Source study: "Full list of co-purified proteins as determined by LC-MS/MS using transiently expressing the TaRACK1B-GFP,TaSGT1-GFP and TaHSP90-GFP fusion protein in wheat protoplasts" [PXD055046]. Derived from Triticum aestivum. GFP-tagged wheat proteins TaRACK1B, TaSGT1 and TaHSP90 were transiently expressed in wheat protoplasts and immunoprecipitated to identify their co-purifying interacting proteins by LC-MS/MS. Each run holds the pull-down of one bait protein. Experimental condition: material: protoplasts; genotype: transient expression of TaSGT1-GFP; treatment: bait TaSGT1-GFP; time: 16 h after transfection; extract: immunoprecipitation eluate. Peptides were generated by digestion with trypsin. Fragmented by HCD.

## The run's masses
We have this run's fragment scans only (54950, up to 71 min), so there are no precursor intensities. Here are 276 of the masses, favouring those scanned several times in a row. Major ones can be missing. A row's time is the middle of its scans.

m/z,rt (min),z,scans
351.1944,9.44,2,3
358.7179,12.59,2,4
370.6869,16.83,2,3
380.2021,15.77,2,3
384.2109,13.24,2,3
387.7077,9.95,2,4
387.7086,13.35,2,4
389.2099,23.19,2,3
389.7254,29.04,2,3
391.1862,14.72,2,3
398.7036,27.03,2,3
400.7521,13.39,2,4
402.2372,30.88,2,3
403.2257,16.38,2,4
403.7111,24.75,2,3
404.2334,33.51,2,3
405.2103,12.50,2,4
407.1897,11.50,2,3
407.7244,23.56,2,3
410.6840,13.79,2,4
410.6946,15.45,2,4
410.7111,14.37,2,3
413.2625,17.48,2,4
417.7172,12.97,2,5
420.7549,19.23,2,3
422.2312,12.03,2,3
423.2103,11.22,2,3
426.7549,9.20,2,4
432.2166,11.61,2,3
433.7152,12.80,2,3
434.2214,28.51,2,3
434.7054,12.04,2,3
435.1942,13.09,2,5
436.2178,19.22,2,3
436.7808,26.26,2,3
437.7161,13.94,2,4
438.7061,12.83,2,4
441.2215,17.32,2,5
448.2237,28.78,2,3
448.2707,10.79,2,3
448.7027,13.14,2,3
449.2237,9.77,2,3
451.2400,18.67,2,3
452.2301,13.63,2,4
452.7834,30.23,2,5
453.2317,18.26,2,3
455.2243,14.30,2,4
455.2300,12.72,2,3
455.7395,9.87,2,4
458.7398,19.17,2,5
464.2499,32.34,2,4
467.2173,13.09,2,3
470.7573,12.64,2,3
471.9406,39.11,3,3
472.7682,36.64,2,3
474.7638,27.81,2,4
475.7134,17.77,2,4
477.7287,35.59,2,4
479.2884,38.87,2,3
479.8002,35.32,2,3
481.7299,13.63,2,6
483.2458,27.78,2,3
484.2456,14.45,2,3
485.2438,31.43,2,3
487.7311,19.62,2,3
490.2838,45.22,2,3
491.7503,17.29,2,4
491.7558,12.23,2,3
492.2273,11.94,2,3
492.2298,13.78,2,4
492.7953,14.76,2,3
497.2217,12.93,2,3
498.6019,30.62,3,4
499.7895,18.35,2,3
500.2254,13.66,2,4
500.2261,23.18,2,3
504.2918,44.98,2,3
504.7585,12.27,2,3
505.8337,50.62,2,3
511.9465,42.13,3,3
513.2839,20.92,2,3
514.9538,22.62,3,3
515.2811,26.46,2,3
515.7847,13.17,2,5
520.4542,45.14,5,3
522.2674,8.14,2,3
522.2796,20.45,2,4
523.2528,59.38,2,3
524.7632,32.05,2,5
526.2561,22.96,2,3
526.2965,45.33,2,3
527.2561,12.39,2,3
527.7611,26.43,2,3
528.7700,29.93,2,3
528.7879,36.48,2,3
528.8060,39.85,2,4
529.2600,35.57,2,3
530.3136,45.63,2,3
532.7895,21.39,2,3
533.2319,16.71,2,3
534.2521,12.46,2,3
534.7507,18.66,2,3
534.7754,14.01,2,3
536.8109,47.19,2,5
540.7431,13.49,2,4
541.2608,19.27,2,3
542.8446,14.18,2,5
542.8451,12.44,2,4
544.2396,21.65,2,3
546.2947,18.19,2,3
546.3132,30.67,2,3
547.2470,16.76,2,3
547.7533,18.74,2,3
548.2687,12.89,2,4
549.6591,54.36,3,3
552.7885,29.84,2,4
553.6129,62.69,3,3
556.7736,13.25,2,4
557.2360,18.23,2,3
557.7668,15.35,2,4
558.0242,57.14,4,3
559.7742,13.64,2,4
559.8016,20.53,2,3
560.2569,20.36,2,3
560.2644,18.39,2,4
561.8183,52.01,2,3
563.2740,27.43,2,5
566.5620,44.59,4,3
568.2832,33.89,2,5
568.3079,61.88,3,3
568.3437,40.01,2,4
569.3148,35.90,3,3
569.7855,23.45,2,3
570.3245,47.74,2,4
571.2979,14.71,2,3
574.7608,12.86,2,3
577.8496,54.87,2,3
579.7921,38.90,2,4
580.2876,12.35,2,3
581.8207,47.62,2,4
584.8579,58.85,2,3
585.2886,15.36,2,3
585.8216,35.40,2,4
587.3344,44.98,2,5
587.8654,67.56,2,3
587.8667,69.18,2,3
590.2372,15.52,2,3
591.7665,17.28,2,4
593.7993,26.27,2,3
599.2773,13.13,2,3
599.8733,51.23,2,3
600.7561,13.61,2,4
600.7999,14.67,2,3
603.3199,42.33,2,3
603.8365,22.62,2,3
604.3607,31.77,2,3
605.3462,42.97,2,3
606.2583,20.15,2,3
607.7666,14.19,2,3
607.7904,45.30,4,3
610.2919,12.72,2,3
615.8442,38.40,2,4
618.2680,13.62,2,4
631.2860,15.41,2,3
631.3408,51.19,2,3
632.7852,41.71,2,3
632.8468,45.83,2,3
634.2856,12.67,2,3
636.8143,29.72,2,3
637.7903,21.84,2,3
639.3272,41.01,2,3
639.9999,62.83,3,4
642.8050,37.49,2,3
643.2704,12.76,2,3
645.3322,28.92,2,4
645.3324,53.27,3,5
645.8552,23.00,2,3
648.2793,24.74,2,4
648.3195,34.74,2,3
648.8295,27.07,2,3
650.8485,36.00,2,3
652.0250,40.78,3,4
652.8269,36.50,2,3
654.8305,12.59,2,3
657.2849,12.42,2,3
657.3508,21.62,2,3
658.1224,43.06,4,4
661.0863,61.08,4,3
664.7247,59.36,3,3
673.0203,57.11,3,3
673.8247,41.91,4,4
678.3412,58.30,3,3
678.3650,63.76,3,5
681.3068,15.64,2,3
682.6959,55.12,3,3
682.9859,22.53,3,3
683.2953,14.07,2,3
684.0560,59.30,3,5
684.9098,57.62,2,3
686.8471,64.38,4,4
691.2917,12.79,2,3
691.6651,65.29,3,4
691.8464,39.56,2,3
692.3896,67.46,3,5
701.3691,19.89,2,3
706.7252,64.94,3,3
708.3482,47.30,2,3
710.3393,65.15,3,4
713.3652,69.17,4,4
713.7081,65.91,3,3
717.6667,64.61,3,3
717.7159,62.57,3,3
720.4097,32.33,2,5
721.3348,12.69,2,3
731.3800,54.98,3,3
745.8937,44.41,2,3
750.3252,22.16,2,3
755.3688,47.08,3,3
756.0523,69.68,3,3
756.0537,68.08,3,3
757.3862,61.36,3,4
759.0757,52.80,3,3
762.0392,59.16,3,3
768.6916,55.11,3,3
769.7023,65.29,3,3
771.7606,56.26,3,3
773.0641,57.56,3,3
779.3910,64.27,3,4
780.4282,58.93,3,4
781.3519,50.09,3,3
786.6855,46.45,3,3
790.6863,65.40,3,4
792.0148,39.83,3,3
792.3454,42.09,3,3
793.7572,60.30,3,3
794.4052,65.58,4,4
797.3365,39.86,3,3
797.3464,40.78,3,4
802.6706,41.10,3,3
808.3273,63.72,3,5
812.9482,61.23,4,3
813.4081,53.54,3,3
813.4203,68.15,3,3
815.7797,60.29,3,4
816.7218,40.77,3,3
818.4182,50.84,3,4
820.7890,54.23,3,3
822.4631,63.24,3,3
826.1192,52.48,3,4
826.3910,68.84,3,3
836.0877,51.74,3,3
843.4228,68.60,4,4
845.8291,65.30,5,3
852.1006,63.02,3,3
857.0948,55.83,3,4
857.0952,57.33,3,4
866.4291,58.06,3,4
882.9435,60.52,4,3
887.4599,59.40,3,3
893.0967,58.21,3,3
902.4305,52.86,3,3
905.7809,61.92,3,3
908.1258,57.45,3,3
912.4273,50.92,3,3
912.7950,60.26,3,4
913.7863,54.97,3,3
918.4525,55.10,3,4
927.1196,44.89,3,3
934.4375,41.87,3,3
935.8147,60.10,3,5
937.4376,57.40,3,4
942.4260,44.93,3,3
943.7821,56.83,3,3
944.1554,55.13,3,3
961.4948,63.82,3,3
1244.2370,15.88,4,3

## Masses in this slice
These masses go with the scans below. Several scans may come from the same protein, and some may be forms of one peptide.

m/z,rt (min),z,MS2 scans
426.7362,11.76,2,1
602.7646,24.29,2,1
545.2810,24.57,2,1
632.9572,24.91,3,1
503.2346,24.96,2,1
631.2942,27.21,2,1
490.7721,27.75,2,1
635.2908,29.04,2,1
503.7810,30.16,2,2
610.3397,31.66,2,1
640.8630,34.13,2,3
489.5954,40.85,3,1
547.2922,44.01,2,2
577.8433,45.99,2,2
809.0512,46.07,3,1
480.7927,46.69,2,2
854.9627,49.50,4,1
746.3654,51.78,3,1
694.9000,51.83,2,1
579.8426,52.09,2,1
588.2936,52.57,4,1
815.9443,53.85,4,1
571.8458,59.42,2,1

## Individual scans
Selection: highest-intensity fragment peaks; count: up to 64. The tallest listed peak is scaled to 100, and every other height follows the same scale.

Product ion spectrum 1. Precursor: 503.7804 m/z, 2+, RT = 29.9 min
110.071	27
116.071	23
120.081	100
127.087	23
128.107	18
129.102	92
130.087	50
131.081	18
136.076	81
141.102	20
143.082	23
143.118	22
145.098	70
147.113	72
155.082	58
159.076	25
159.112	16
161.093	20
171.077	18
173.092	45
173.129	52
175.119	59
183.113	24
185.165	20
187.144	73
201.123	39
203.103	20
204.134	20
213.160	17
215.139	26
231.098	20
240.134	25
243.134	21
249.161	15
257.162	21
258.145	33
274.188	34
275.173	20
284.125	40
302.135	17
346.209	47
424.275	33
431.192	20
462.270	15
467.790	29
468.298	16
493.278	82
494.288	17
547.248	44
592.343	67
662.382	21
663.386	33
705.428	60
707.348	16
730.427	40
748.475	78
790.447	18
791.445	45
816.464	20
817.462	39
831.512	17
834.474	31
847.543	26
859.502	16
Assignments: y1 (147.113) | y2 (275.173) | y3 (346.209) | y4 (493.278) | y5 (592.343) | y6 (705.428) | y7 (834.474) | b2 (173.092) | b3 (302.135) | y1-H2O (129.102) | y1-NH3 (130.087) | y2-H2O (257.162) | y2-NH3 (258.145) | y7-H2O (816.464) | b2-H2O (155.082) | b3-H2O (284.125) | a2 (145.098) | immonium F (120.081)
Best hit: ATELVFAQK (99%)
From: Plastid acetyl-CoA carboxylase (Acc-1, A0A9R1IZV8)

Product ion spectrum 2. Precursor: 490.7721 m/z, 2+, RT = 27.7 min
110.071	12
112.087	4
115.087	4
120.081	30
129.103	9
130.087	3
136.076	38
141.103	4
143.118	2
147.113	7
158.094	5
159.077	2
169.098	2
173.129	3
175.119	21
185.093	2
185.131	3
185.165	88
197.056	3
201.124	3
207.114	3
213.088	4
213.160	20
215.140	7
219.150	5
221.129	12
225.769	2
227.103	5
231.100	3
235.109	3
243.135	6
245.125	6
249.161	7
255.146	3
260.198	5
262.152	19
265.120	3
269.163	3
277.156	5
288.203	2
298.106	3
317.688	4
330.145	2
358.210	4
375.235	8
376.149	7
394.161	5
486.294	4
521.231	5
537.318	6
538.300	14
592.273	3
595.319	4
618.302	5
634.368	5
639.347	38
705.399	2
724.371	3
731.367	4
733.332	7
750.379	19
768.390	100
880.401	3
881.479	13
Assignments: y1 (175.119) | y2 (262.152) | y3 (375.235) | y4 (538.300) | y5 (639.347) | y6 (768.390) | y7 (881.479) | b2 (213.160) | y1-NH3 (158.094) | y2-NH3 (245.125) | y3-NH3 (358.210) | y6-H2O (750.379) | a2 (185.165) | int(IS-CO) (173.129) | int(IS) (201.124) | int(ET-H2O) (213.088) | int(IE-CO) (215.140) | int(ET) (231.100) | int(IE) (243.135) | int(YI-CO) (249.161) | int(TY) (265.120) | int(YI) (277.156) | int(ETY-H2O) (376.149) | int(ETY) (394.161) | immonium R-NH3 (112.087) | immonium Y (136.076)
Best hit: VIETYISR (99%)
From: Plastid acetyl-CoA carboxylase (Acc-1, A0A9R1IZV8)

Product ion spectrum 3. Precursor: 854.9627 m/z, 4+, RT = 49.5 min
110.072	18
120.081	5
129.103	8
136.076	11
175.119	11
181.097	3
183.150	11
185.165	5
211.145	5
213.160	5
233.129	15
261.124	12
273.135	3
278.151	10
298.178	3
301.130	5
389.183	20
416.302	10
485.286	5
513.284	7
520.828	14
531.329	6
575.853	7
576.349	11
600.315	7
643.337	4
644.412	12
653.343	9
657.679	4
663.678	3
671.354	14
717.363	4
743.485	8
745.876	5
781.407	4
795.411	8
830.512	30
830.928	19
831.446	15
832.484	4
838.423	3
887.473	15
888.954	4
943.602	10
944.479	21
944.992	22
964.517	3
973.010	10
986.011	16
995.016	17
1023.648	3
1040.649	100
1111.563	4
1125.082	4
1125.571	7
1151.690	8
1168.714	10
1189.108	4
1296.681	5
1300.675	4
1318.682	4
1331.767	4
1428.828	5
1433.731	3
Assignments: y1 (175.119) | y3 (416.302) | y4 (531.329) | y5 (644.412) | y6 (743.485) | y7 (830.512) | y8 (943.602) | y9 (1040.649) | y9^2+ (520.828) | y10 (1168.714) | y11 (1331.767) | y12 (1428.828) | b2 (213.160) | b4 (513.284) | b5 (600.315) | b6 (671.354) | b13 (1296.681) | b14 (1433.731) | b14^2+ (717.363) | b15^2+ (745.876) | b16^2+ (795.411) | b17^2+ (830.928) | b18^2+ (887.473) | b19^2+ (944.479) | b20^2+ (995.016) | b20^3+ (663.678) | b22^2+ (1125.082) | b23^2+ (1189.108) | y10-NH3 (1151.690) | y10-H2O^2+ (575.853) | y10-NH3^2+ (576.349) | b6-H2O (653.343) | b20-H2O^2+ (986.011) | a2 (185.165) | a4 (485.286) | int(PL-CO) (183.150) | int(PL) (211.145) | int(PY-CO) (233.129) | int(PY) (261.124) | int(YH-CO) (273.135) | int(PLS) (298.178) | int(YH) (301.130) | int(PYQ) (389.183) | immonium H (110.072) | immonium Y (136.076)
Best hit: LVYHSAPSSSGPLHGVALNTPYQPLSVIDLKR (99%)
From: Plastid acetyl-CoA carboxylase (Acc-1, A0A9R1IZV8)

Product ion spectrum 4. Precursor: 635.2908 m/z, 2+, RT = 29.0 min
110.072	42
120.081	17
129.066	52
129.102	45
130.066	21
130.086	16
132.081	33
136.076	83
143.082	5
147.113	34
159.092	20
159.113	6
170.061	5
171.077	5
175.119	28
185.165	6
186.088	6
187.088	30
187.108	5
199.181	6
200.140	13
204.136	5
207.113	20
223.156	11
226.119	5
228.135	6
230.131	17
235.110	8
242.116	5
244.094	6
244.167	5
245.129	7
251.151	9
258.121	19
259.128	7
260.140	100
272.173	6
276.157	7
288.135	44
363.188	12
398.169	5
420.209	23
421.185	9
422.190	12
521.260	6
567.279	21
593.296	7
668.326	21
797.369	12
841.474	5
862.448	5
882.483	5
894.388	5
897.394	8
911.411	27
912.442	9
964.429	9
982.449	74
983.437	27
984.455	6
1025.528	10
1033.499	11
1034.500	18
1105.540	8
Assignments: y1 (147.113) | y2 (276.157) | y3 (363.188) | y4 (420.209) | y5 (567.279) | y6 (668.326) | y7 (797.369) | y8 (911.411) | y9 (982.449) | b2 (288.135) | y1-H2O (129.102) | y1-NH3 (130.086) | y2-NH3 (259.128) | y8-NH3 (894.388) | a2 (260.140) | int(AN) (186.088) | int(NE) (244.094) | immonium F (120.081) | immonium W (159.092)
Best hit: TWANETFGSEK (99%)
From: Plastid acetyl-CoA carboxylase (Acc-1, A0A9R1IZV8)

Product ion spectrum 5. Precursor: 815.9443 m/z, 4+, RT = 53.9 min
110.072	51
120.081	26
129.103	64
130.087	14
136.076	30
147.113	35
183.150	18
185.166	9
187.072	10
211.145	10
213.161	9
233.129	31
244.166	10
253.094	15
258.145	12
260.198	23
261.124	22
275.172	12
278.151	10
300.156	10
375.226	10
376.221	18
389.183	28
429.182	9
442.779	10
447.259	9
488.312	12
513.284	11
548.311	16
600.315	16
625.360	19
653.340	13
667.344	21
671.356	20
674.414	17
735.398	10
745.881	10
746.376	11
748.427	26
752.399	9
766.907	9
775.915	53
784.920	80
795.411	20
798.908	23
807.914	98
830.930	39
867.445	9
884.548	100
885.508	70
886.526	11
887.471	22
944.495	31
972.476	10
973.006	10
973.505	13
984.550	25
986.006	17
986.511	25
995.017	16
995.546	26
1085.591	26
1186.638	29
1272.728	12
Compared with scan 3, the neutral mass is about 156.07 Da lighter. Recurring here: scan 3's b5, b6, b15^2+, b16^2+, b17^2+, b18^2+, b19^2+ and b20^2+. Moved by the same mass: that scan's y12 to 1272.728 (y11 here).
Assignments: y1 (147.113) | y2 (260.198) | y3 (375.226) | y4 (488.312) | y6 (674.414) | y8 (884.548) | y8^2+ (442.779) | y11 (1272.728) | b2 (213.161) | b3 (376.221) | b4 (513.284) | b5 (600.315) | b6 (671.356) | b15^2+ (745.881) | b16^2+ (795.411) | b17^2+ (830.930) | b18^2+ (887.471) | b19^2+ (944.495) | b20^2+ (995.017) | y1-H2O (129.103) | y1-NH3 (130.087) | b6-H2O (653.340) | b20-H2O^2+ (986.006) | b20-NH3^2+ (986.511) | a2 (185.166) | int(PL-CO) (183.150) | int(PL) (211.145) | int(PY-CO) (233.129) | int(PY) (261.124) | int(PYQ) (389.183) | int(PLSVID) (625.360) | immonium H (110.072) | immonium Y (136.076) | b15^2+ isotope (746.376)
Best hit: LVYHSAPSSSGPLHGVALNTPYQPLSVIDLK (90%)
From: Plastid acetyl-CoA carboxylase (Acc-1, A0A9R1IZV8)

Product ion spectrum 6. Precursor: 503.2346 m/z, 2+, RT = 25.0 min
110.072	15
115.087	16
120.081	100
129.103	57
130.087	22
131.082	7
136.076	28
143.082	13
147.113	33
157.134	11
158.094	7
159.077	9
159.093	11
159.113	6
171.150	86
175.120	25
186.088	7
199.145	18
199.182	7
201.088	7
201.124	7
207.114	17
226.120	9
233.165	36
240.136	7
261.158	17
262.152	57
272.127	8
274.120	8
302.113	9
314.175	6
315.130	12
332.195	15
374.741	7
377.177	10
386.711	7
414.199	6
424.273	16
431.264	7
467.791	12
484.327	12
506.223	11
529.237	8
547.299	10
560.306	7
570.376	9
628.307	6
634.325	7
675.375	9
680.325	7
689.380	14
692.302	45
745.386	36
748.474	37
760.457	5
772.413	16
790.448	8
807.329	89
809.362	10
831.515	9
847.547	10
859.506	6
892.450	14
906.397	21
Assignments: y1 (175.120) | y2 (262.152) | y3 (377.177) | y4 (506.223) | y5 (692.302) | y6 (807.329) | y7 (906.397) | b2 (199.145) | b3 (314.175) | y1-NH3 (158.094) | a2 (171.150) | immonium W (159.093)
Best hit: VVDWEDSR (99%)
From: a variant or close relative of Plastid acetyl-CoA carboxylase (Acc-1, A0A9R1IZV8)
Looks chimeric with: LFGQEVANK, 2+, precursor 503.27. Ions: y1 (147.113) | y2 (261.158) | y3 (332.195) | y4 (431.264) | y5 (560.306) | b7 (745.386) | y8 (892.450)

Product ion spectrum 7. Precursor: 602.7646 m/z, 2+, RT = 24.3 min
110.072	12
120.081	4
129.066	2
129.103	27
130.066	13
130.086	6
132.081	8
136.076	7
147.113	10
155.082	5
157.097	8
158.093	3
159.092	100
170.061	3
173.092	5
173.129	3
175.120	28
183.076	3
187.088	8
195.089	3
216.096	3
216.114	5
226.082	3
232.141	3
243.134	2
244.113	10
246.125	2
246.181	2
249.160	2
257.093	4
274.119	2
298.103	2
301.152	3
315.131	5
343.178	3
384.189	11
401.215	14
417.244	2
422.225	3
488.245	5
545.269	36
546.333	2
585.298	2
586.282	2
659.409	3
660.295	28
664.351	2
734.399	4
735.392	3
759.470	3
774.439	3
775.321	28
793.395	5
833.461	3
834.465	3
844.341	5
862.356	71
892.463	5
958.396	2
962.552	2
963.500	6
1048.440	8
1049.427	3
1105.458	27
Assignments: y1 (175.120) | y3 (401.215) | y4 (488.245) | y5 (545.269) | y6 (660.295) | y7 (775.321) | y8 (862.356) | y9 (1048.440) | y10 (1105.458) | b2 (157.097) | b3 (343.178) | y1-NH3 (158.093) | y3-NH3 (384.189) | y8-H2O (844.341) | a2 (129.103) | int(WS-CO) (246.125) | int(WS) (274.119) | immonium W (159.092)
Best hit: VGWSDDGSPER (99%)
From: Plastid acetyl-CoA carboxylase (Acc-1, A0A9R1IZV8)

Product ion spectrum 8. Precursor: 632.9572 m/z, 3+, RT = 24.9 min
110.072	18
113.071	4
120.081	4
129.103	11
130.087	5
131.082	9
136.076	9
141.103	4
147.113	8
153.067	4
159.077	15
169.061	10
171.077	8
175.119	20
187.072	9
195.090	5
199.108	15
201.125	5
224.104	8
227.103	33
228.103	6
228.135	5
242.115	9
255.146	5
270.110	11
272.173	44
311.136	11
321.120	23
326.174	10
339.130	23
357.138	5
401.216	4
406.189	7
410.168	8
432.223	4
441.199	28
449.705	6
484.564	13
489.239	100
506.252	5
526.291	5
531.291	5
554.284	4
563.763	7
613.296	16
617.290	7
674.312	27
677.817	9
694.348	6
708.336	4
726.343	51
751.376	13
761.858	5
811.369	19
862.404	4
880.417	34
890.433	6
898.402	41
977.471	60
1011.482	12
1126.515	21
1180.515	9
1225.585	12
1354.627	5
Assignments: y1 (175.119) | y2 (272.173) | y3 (401.216) | y5 (617.290) | y6 (674.312) | y7 (811.369) | y7^2+ (406.189) | y8 (898.402) | y8^2+ (449.705) | y9 (1011.482) | y9^2+ (506.252) | y10 (1126.515) | y10^2+ (563.763) | y11 (1225.585) | y11^2+ (613.296) | y12 (1354.627) | y12^2+ (677.817) | y13^2+ (726.343) | y14^2+ (761.858) | b2 (187.072) | y2-NH3 (255.146) | b2-H2O (169.061) | b3-H2O (270.110) | b4-H2O (357.138) | a2 (159.077) | int(HG) (195.090) | int(PE-CO) (199.108) | int(IS) (201.125) | int(PE) (227.103) | int(PEV) (326.174) | int(PEVD) (441.199) | int(PEVDI) (554.284) | immonium H (110.072)
Best hit: EGTSAPEVDISHGSEEPR (99%)
From: Plastid acetyl-CoA carboxylase (Acc-1, A0A9R1IZV8)
Looks chimeric with: SAMPEGYVQER, 2+, precursor 633.79. Ions: y3 (432.223) | y4 (531.291) | y5 (694.348) | y6 (751.376) | y7 (880.417) | y8 (977.471)

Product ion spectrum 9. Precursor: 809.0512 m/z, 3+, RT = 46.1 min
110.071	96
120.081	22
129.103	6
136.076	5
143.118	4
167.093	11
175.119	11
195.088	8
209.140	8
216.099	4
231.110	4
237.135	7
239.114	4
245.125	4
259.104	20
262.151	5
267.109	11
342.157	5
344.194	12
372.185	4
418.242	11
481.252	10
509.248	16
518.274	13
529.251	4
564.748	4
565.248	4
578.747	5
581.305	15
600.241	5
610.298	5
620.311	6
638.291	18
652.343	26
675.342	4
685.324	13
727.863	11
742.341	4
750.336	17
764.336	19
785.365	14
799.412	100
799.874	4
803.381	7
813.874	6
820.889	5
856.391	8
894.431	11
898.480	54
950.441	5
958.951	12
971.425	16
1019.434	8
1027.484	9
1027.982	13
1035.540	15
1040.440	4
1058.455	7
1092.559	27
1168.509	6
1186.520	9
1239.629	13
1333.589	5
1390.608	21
Assignments: y1 (175.119) | y2 (262.151) | y4 (418.242) | y5 (581.305) | y6 (652.343) | y7 (799.412) | y8 (898.480) | y9 (1035.540) | y9^2+ (518.274) | y10 (1092.559) | y11 (1239.629) | y13^2+ (727.863) | y15^2+ (820.889) | y16^2+ (894.431) | y17^2+ (958.951) | y18^2+ (1027.484) | b4 (259.104) | b5 (372.185) | b6 (509.248) | b7 (638.291) | b8 (785.365) | b9 (856.391) | b10 (971.425) | b11 (1058.455) | b12 (1186.520) | b13 (1333.589) | b14 (1390.608) | b15^2+ (764.336) | b16^2+ (813.874) | y2-NH3 (245.125) | y3-NH3 (344.194) | y12-H2O^2+ (675.342) | y17-NH3^2+ (950.441) | b11-H2O (1040.440) | b12-H2O (1168.509) | a4 (231.110) | a6 (481.252) | a7 (610.298) | parent-NH3^3+ (803.381) | int(GH-CO) (167.093) | int(GH) (195.088) | int(HV-CO) (209.140) | int(SQ) (216.099) | int(HV) (237.135) | int(HE-CO) (239.114) | int(HE) (267.109) | int(FGH) (342.157) | immonium H (110.071) | immonium F (120.081) | immonium Y (136.076) | y18^2+ isotope (1027.982)
Best hit: SGGGIHEFADSQFGHVFAYGVSR (99%)
From: Plastid acetyl-CoA carboxylase (Acc-1, A0A9R1IZV8)

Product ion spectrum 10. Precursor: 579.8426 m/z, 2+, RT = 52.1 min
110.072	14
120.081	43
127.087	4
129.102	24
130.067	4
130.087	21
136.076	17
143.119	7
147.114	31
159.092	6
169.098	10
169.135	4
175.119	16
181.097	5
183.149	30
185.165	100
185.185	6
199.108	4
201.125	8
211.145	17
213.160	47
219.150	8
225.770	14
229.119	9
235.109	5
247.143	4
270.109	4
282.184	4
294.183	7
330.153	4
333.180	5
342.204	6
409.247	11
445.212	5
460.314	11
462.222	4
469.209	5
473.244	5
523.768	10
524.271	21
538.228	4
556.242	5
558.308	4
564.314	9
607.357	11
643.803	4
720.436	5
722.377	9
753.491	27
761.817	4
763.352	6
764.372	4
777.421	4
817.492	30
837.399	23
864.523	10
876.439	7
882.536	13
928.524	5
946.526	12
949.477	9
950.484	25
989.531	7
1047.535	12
Assignments: y1 (147.114) | y4 (460.314) | y5 (607.357) | y6 (720.436) | y7 (817.492) | y7^2+ (409.247) | y8 (946.526) | b2 (213.160) | b3 (342.204) | y1-H2O (129.102) | y1-NH3 (130.087) | y7-CH4SO (753.491) | y8-CH4SO (882.536) | y8-H2O (928.524) | a2 (185.165) | int(PLM[+15.9949]S) (445.212)
Best hit: LVEPLM[+15.9949]SLLK (99%)
From: Plastid acetyl-CoA carboxylase (Acc-1, A0A9R1IZV8)
Looks chimeric with: IPLDFLEGEK, 2+, precursor 580.81. Ions: b2 (211.145) | y3 (333.180) | y4 (462.222) | y6 (722.377) | y7 (837.399) | y8 (950.484) | y9 (1047.535)

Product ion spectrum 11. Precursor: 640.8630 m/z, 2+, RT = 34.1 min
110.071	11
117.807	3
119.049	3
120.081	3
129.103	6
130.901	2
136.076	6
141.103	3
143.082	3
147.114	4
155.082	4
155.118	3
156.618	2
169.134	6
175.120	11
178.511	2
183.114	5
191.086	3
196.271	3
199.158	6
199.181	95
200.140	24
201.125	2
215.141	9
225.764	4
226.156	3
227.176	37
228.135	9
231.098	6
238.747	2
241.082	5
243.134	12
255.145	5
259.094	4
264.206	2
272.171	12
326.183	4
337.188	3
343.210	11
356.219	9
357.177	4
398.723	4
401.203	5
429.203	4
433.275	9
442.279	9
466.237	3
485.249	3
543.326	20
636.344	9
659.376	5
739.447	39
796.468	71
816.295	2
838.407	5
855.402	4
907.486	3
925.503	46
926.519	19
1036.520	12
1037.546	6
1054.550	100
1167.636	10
Assignments: y1 (175.120) | y2 (272.171) | y3 (343.210) | y4 (442.279) | y5 (543.326) | y7 (739.447) | y8 (796.468) | y9 (925.503) | y10 (1054.550) | y11 (1167.636) | b2 (227.176) | b3 (356.219) | y2-NH3 (255.145) | y3-NH3 (326.183) | a2 (199.181) | int(GP) (155.082) | int(VT-H2O) (183.114) | int(VT) (201.125) | int(IE-CO) (215.141) | int(EE-CO) (231.098) | int(EE-H2O) (241.082) | int(IE) (243.134) | int(EE) (259.094)
Best hit: IIEEGPVTVAPR (99%)
From: Plastid acetyl-CoA carboxylase (Acc-1, A0A9R1IZV8)

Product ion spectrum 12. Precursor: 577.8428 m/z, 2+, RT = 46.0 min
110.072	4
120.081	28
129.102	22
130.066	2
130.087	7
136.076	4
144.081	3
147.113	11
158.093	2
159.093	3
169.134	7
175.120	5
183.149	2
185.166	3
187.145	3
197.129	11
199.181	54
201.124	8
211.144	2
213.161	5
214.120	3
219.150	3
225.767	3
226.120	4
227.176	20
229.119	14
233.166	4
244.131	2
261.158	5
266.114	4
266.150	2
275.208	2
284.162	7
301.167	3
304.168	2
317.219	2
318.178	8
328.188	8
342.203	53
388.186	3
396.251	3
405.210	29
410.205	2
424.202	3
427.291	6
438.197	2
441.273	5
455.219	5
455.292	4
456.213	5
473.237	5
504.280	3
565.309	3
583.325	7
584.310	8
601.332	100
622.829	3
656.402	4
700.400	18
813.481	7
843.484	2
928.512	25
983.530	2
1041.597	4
Assignments: y1 (147.113) | y2 (261.158) | y3 (318.178) | y4 (405.210) | y5 (504.280) | y6 (601.332) | y6^2+ (301.167) | y7 (700.400) | y8 (813.481) | y9 (928.512) | y10 (1041.597) | b2 (227.176) | b3 (342.203) | b4 (455.292) | y1-H2O (129.102) | y1-NH3 (130.087) | y2-NH3 (244.131) | y4-NH3 (388.186) | y6-H2O (583.325) | y6-NH3 (584.310) | a2 (199.181) | a4 (427.291) | int(VP-CO) (169.134) | int(LV-CO) (185.166) | int(VP) (197.129) | int(LD-CO) (201.124) | int(LV) (213.161) | int(LD) (229.119) | int(PVS-H2O) (266.150) | int(PVS) (284.162) | int(DLV) (328.188) | int(LDLV) (441.273)
Best hit: LLDLVPVSGNK (99%)
From: Plastid acetyl-CoA carboxylase (Acc-1, A0A9R1IZV8)

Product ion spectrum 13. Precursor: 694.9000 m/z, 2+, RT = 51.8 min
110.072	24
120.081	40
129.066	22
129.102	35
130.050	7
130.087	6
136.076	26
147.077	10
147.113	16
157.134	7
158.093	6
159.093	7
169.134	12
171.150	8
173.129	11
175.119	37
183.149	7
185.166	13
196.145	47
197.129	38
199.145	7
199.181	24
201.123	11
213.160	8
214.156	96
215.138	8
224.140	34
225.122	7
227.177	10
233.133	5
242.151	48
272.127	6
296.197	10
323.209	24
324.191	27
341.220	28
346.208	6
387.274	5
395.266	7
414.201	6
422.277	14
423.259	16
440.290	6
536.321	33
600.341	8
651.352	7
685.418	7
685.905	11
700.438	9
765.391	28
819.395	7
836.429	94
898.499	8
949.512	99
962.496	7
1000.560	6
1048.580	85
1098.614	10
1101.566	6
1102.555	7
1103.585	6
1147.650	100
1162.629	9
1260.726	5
Assignments: y1 (175.119) | y4 (536.321) | y5 (651.352) | y6 (765.391) | y7 (836.429) | y8 (949.512) | y9 (1048.580) | y10 (1147.650) | y11 (1260.726) | b2 (242.151) | b3 (341.220) | b4 (440.290) | y1-NH3 (158.093) | y7-NH3 (819.395) | b2-H2O (224.140) | b2-NH3 (225.122) | b3-H2O (323.209) | b3-NH3 (324.191) | b4-H2O (422.277) | b4-NH3 (423.259) | a2 (214.156) | int(VV-CO) (171.150) | int(IV-CO) (185.166) | int(IT-H2O) (197.129) | int(VV) (199.145) | int(IV) (213.160) | int(IT) (215.138) | int(IAND) (414.201) | immonium F (120.081)
Best hit: QIVVIANDITFR (99%)
From: Plastid acetyl-CoA carboxylase (Acc-1, A0A9R1IZV8)

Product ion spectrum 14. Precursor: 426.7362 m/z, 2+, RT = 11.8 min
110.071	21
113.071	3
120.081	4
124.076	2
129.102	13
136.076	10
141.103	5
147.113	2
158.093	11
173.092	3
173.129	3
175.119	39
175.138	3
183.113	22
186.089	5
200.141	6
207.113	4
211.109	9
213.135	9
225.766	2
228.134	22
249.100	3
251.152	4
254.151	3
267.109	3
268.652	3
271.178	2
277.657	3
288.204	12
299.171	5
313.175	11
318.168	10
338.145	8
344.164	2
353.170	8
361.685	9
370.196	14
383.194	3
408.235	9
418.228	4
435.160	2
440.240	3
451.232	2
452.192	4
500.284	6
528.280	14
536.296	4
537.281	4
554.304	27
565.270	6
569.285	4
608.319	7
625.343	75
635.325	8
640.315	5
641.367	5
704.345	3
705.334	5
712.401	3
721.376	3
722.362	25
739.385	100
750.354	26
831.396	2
Assignments: y1 (175.119) | y2 (288.204) | y4 (554.304) | y4^2+ (277.657) | y5 (625.343) | y5^2+ (313.175) | y6 (739.385) | y6^2+ (370.196) | b2 (228.134) | b3 (299.171) | b5 (565.270) | y1-NH3 (158.093) | y3-NH3 (408.235) | y4-H2O (536.296) | y4-NH3 (537.281) | y4-H2O^2+ (268.652) | y5-NH3 (608.319) | y6-H2O (721.376) | y6-NH3 (722.362) | y6-NH3^2+ (361.685) | b2-NH3 (211.109) | a2 (200.141) | a3 (271.178) | parent-NH3^2+ (418.228) | int(NA) (186.089) | int(EH-H2O) (249.100) | int(HI) (251.152) | int(EH) (267.109) | int(AEH) (338.145) | int(AEHI) (451.232) | int(NAEH) (452.192) | immonium H (110.071)
Best hit: INAEHIR (80%)
From: Plastid acetyl-CoA carboxylase (Acc-1, A0A9R1IZV8), if the peptide is right

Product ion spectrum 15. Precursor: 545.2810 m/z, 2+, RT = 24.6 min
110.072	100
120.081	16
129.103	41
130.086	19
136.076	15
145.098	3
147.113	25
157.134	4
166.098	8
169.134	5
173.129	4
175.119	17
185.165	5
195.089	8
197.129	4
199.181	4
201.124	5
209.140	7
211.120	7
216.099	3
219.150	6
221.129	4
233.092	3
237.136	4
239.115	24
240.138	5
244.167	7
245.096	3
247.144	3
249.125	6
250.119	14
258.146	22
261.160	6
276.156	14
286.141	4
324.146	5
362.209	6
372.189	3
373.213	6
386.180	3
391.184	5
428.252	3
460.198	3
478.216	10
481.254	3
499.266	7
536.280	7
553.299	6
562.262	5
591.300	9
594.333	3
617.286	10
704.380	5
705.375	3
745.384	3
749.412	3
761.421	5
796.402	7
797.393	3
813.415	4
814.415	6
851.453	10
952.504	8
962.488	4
Assignments: y1 (147.113) | y2 (276.156) | y3 (391.184) | y4 (478.216) | y5 (591.300) | y6 (704.380) | y7 (851.453) | y8 (952.504) | b2 (239.115) | b3 (386.180) | b4 (499.266) | b7 (814.415) | y1-H2O (129.103) | y1-NH3 (130.086) | y2-H2O (258.146) | b4-H2O (481.254) | b7-H2O (796.402) | a2 (211.120) | parent-H2O^2+ (536.280) | int(LS-CO) (173.129) | int(LS) (201.124) | int(TF-CO) (221.129) | int(TF) (249.125) | int(FL) (261.160) | int(TFL) (362.209) | immonium H (110.072) | immonium F (120.081)
Best hit: HTFLLSDEK (99%)
From: Plastid acetyl-CoA carboxylase (Acc-1, A0A9R1IZV8)

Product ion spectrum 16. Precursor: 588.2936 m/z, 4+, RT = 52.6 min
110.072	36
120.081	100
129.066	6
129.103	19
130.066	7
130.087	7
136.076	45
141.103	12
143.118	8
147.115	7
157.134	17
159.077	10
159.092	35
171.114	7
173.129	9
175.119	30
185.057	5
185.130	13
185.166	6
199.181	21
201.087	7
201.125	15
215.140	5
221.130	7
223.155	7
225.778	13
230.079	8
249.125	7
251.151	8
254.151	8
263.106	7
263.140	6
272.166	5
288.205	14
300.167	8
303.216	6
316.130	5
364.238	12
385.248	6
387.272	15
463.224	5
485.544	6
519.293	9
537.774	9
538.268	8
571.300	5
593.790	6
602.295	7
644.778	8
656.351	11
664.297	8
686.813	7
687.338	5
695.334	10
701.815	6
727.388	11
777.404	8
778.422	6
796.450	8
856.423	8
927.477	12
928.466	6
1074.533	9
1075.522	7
Assignments: y1 (175.119) | y2 (303.216) | y4 (519.293) | y5 (656.351) | y6 (727.388) | y7 (856.423) | y8 (927.477) | y9 (1074.533) | y9^2+ (537.774) | y10^2+ (602.295) | y11^2+ (695.334) | b6 (664.297) | y11-NH3^2+ (686.813) | int(IA-CO) (157.134) | int(IA) (185.130) | int(AE) (201.087) | int(WE) (316.130) | immonium H (110.072) | immonium F (120.081) | immonium Y (136.076) | immonium W (159.092)
Best hit: YQESGVIALWEFAEAHSEKR (99%)
From: Plastid acetyl-CoA carboxylase (Acc-1, A0A9R1IZV8)

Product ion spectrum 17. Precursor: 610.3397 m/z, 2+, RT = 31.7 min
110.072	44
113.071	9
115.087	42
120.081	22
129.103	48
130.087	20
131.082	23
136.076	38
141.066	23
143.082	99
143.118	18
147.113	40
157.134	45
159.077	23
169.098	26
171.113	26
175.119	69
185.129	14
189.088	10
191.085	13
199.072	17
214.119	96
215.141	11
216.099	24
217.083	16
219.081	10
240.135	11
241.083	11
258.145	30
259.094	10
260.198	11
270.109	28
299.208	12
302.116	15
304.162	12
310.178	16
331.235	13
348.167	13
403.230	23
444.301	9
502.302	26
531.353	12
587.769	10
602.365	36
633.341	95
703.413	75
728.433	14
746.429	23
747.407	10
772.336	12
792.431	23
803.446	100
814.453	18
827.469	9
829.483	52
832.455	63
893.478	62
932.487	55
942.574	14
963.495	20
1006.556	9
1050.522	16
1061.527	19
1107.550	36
Assignments: y1 (147.113) | y2 (260.198) | y3 (331.235) | y5 (531.353) | y7 (792.431) | y8 (893.478) | y9 (1006.556) | b2 (143.082) | b3 (214.119) | y1-H2O (129.103) | y1-NH3 (130.087) | y7-CH4SO (728.433) | y8-CH4SO (829.483) | a2 (115.087)
Best hit: AAAITNM[+15.9949]SLALK (99%)
From: Plastid acetyl-CoA carboxylase (Acc-1, A0A9R1IZV8)

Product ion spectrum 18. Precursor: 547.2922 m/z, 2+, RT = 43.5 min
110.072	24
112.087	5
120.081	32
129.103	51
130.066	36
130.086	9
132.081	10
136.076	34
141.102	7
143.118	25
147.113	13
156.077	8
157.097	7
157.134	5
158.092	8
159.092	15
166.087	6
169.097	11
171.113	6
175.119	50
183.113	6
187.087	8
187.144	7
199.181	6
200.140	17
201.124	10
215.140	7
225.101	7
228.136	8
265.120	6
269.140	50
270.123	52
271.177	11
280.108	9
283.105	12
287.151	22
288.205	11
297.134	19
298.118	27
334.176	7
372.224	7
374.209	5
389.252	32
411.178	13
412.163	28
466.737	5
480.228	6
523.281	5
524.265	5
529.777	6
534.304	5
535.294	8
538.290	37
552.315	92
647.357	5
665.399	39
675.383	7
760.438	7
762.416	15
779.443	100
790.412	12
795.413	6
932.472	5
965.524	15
Assignments: y1 (175.119) | y2 (288.205) | y3 (389.252) | y4 (552.315) | y5 (665.399) | y6 (779.443) | y7 (965.524) | y1-NH3 (158.092) | y2-NH3 (271.177) | y3-NH3 (372.224) | y4-H2O (534.304) | y4-NH3 (535.294) | y6-NH3 (762.416) | b2-H2O (297.134) | b2-NH3 (298.118) | b3-H2O (411.178) | b3-NH3 (412.163) | b4-H2O (524.265) | a2 (287.151) | parent-H2O^2+ (538.290) | int(TL-CO) (187.144) | int(NI-CO) (200.140) | int(TL) (215.140) | int(NI) (228.136) | int(YT) (265.120) | immonium R-NH3 (112.087) | immonium Y (136.076) | immonium W (159.092)
Best hit: QWNIYTLR (99%)
From: Plastid acetyl-CoA carboxylase (Acc-1, A0A9R1IZV8)

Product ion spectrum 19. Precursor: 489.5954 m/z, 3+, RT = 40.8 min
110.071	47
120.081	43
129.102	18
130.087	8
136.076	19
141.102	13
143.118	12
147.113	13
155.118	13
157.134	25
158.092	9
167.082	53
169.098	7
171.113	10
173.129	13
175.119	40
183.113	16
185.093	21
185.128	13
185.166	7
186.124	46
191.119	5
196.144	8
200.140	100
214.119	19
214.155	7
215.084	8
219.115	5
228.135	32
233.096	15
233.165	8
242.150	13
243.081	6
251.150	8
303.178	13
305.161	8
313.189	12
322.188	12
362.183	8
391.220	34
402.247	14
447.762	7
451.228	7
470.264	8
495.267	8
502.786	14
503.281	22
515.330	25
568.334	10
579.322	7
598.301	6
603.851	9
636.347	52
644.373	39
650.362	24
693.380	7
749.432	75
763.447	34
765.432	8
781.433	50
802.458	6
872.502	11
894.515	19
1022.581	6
Assignments: y1 (175.119) | y3 (303.178) | y4 (402.247) | y5 (515.330) | y6 (644.373) | y7 (781.433) | y7^2+ (391.220) | y8 (894.515) | y8^2+ (447.762) | y9 (1022.581) | y10^2+ (568.334) | y11^2+ (603.851) | y1-NH3 (158.092) | y9-H2O^2+ (502.786) | y9-NH3^2+ (503.281) | b2-H2O (243.081) | a2 (233.096) | int(VGA) (228.135) | int(ALQ) (313.189) | immonium H (110.071)
Best hit: EMALQIHELVGAR (99%)
From: Plastid acetyl-CoA carboxylase (Acc-1, A0A9R1IZV8)

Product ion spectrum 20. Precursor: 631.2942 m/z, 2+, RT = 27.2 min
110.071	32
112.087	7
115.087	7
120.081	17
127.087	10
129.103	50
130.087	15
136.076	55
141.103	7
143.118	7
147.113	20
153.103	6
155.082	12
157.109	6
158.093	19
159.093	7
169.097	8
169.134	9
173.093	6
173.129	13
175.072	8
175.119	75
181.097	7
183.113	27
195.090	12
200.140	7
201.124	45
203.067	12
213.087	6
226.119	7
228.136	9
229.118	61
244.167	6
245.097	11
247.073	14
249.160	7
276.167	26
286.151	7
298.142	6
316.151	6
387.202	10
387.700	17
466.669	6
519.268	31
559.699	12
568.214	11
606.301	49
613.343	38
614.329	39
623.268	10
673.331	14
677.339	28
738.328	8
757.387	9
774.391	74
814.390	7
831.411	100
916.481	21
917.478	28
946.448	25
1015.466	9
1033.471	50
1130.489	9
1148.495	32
Assignments: y1 (175.119) | y4 (519.268) | y5 (606.301) | y6 (677.339) | y7 (774.391) | y7^2+ (387.700) | y8 (831.411) | y9 (946.448) | y10 (1033.471) | y11 (1148.495) | b2 (229.118) | b3 (316.151) | y1-H2O (157.109) | y1-NH3 (158.093) | y8-NH3 (814.390) | y10-H2O (1015.466) | y11-H2O (1130.489) | b3-H2O (298.142) | a2 (201.124) | int(GP-CO) (127.087) | int(PA-CO) (141.103) | int(GP) (155.082) | int(PA) (169.097) | int(DS-CO) (175.072) | int(DS) (203.067) | int(GPA) (226.119) | immonium R-NH3 (112.087) | immonium W (159.093)
Best hit: LDSDGPASGTWR (99%)
From: Plastid acetyl-CoA carboxylase (Acc-1, A0A9R1IZV8)

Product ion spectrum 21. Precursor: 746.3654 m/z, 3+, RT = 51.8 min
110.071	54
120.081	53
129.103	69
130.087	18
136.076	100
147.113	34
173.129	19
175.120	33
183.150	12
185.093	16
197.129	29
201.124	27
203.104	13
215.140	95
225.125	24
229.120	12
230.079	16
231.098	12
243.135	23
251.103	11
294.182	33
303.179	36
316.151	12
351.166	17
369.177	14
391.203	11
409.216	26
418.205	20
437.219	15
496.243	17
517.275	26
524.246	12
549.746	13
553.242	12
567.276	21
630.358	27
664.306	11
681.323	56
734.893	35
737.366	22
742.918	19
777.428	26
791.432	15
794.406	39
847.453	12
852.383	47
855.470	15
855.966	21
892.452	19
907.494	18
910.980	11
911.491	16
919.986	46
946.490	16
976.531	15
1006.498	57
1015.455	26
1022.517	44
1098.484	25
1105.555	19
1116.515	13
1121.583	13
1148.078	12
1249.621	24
Assignments: y1 (147.113) | y2 (294.182) | y3 (409.216) | y4 (496.243) | y5 (567.276) | y6 (681.323) | y7 (794.406) | y8 (907.494) | y9 (1022.517) | y10 (1121.583) | b4 (437.219) | b5 (524.246) | b7 (737.366) | b7^2+ (369.177) | b8 (852.383) | b9 (1015.455) | b10 (1116.515) | y1-H2O (129.103) | y1-NH3 (130.087) | y3-H2O (391.203) | y6-NH3 (664.306) | b10-H2O (1098.484) | b10-H2O^2+ (549.746) | int(TV-CO) (173.129) | int(TV) (201.124) | int(EI-CO) (215.140) | int(EI-H2O) (225.125) | int(DL) (229.120) | int(EI) (243.135) | int(TVD) (316.151) | immonium H (110.071) | immonium F (120.081) | immonium Y (136.076)
Best hit: GEIHSNVDYTVDLLNASDFK (99%)
From: Plastid acetyl-CoA carboxylase (Acc-1, A0A9R1IZV8)

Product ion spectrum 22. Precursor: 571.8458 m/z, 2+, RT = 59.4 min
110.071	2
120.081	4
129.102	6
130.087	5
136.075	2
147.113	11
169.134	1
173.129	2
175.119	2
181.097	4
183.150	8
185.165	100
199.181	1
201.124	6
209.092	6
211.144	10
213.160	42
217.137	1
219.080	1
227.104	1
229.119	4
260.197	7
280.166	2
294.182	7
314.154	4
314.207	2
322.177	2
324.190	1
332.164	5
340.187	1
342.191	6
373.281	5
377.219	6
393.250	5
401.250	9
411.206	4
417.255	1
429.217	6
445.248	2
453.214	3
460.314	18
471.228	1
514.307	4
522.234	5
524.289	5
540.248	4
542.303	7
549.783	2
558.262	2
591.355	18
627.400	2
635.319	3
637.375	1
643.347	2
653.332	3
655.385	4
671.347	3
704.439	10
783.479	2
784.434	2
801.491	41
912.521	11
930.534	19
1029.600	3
Compared with scan 10, this peptide measures about 15.99 Da lighter. Recurring here: that scan's b2, y1 and y4. Shifted by that mass, divided by the ion's charge: scan 10's y5 to 591.355, y6 to 704.439, y7 to 801.491, y7^2+ to 401.250, y8 to 930.534.
Assignments: y1 (147.113) | y2 (260.197) | y3 (373.281) | y4 (460.314) | y5 (591.355) | y6 (704.439) | y7 (801.491) | y7^2+ (401.250) | y8 (930.534) | y9 (1029.600) | b2 (213.160) | y1-H2O (129.102) | y1-NH3 (130.087) | y7-H2O (783.479) | y8-H2O (912.521) | b3-H2O (324.190) | a2 (185.165) | a3 (314.207) | int(SL-CO) (173.129) | int(PL-CO) (183.150) | int(SL) (201.124) | int(EP-H2O) (209.092) | int(PL) (211.144) | int(MS) (219.080) | int(EP) (227.104) | int(VE) (229.119) | int(LMS-H2O) (314.154) | int(EPL-H2O) (322.177) | int(LMS) (332.164) | int(EPL) (340.187) | int(PLMS) (429.217) | int(LMSL) (445.248) | int(EPLM) (471.228) | int(PLMSL) (542.303) | int(PLMSLL) (655.385)
Best hit: LVEPLMSLLK (99%)
From: Plastid acetyl-CoA carboxylase (Acc-1, A0A9R1IZV8)

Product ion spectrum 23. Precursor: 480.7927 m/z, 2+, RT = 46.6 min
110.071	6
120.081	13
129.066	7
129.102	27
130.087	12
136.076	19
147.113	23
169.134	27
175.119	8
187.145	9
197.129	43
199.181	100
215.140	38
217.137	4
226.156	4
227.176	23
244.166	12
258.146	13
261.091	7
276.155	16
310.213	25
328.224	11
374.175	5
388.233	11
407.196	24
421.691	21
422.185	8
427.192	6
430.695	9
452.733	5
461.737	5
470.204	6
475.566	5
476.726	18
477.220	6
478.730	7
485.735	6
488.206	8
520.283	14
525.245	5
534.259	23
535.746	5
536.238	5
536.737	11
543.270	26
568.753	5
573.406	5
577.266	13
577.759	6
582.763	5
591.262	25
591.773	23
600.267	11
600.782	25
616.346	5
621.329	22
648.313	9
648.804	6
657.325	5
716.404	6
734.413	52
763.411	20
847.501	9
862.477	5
Assignments: y1 (147.113) | y2 (276.155) | y3 (407.196) | y4 (520.283) | y5 (621.329) | y6 (734.413) | y7 (847.501) | b2 (227.176) | y1-H2O (129.102) | y1-NH3 (130.087) | y2-H2O (258.146) | y6-H2O (716.404) | a2 (199.181) | int(ILT-H2O) (310.213) | int(ILT) (328.224) | int(LME) (374.175)
Best hit: LILTLMEK (99%)
From: Plastid acetyl-CoA carboxylase (Acc-1, A0A9R1IZV8)

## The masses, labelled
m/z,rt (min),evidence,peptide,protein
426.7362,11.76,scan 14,INAEHIR (uncertain),"Acc-1, if the peptide is right"
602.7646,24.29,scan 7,VGWSDDGSPER,Acc-1
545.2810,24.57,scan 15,HTFLLSDEK,Acc-1
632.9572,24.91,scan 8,EGTSAPEVDISHGSEEPR,Acc-1
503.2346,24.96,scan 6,VVDWEDSR,a variant or close relative of Acc-1
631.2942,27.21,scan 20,LDSDGPASGTWR,Acc-1
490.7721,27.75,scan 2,VIETYISR,Acc-1
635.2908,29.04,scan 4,TWANETFGSEK,Acc-1
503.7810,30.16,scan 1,ATELVFAQK,Acc-1
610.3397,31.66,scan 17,AAAITNM[+15.9949]SLALK,Acc-1
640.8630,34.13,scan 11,IIEEGPVTVAPR,Acc-1
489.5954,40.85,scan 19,EMALQIHELVGAR,Acc-1
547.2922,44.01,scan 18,QWNIYTLR,Acc-1
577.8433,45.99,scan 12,LLDLVPVSGNK,Acc-1
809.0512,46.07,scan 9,SGGGIHEFADSQFGHVFAYGVSR,Acc-1
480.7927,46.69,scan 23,LILTLMEK,Acc-1
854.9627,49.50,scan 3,LVYHSAPSSSGPLHGVALNTPYQPLSVIDLKR,Acc-1
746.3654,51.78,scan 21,GEIHSNVDYTVDLLNASDFK,Acc-1
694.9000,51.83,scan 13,QIVVIANDITFR,Acc-1
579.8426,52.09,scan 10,LVEPLM[+15.9949]SLLK,Acc-1
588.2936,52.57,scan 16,YQESGVIALWEFAEAHSEKR,Acc-1
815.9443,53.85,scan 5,LVYHSAPSSSGPLHGVALNTPYQPLSVIDLK,Acc-1
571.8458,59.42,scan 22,LVEPLMSLLK,Acc-1

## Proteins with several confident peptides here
- Scans 1, 2, 3, 4, 5, 6, 7, 8, 9, 10, 11, 12, 13, 15, 16, 17, 18, 19, 20, 21, 22 and 23: 21 peptides of Plastid acetyl-CoA carboxylase (Acc-1, A0A9R1IZV8) or of its close relatives. Scan 14 may belong here too.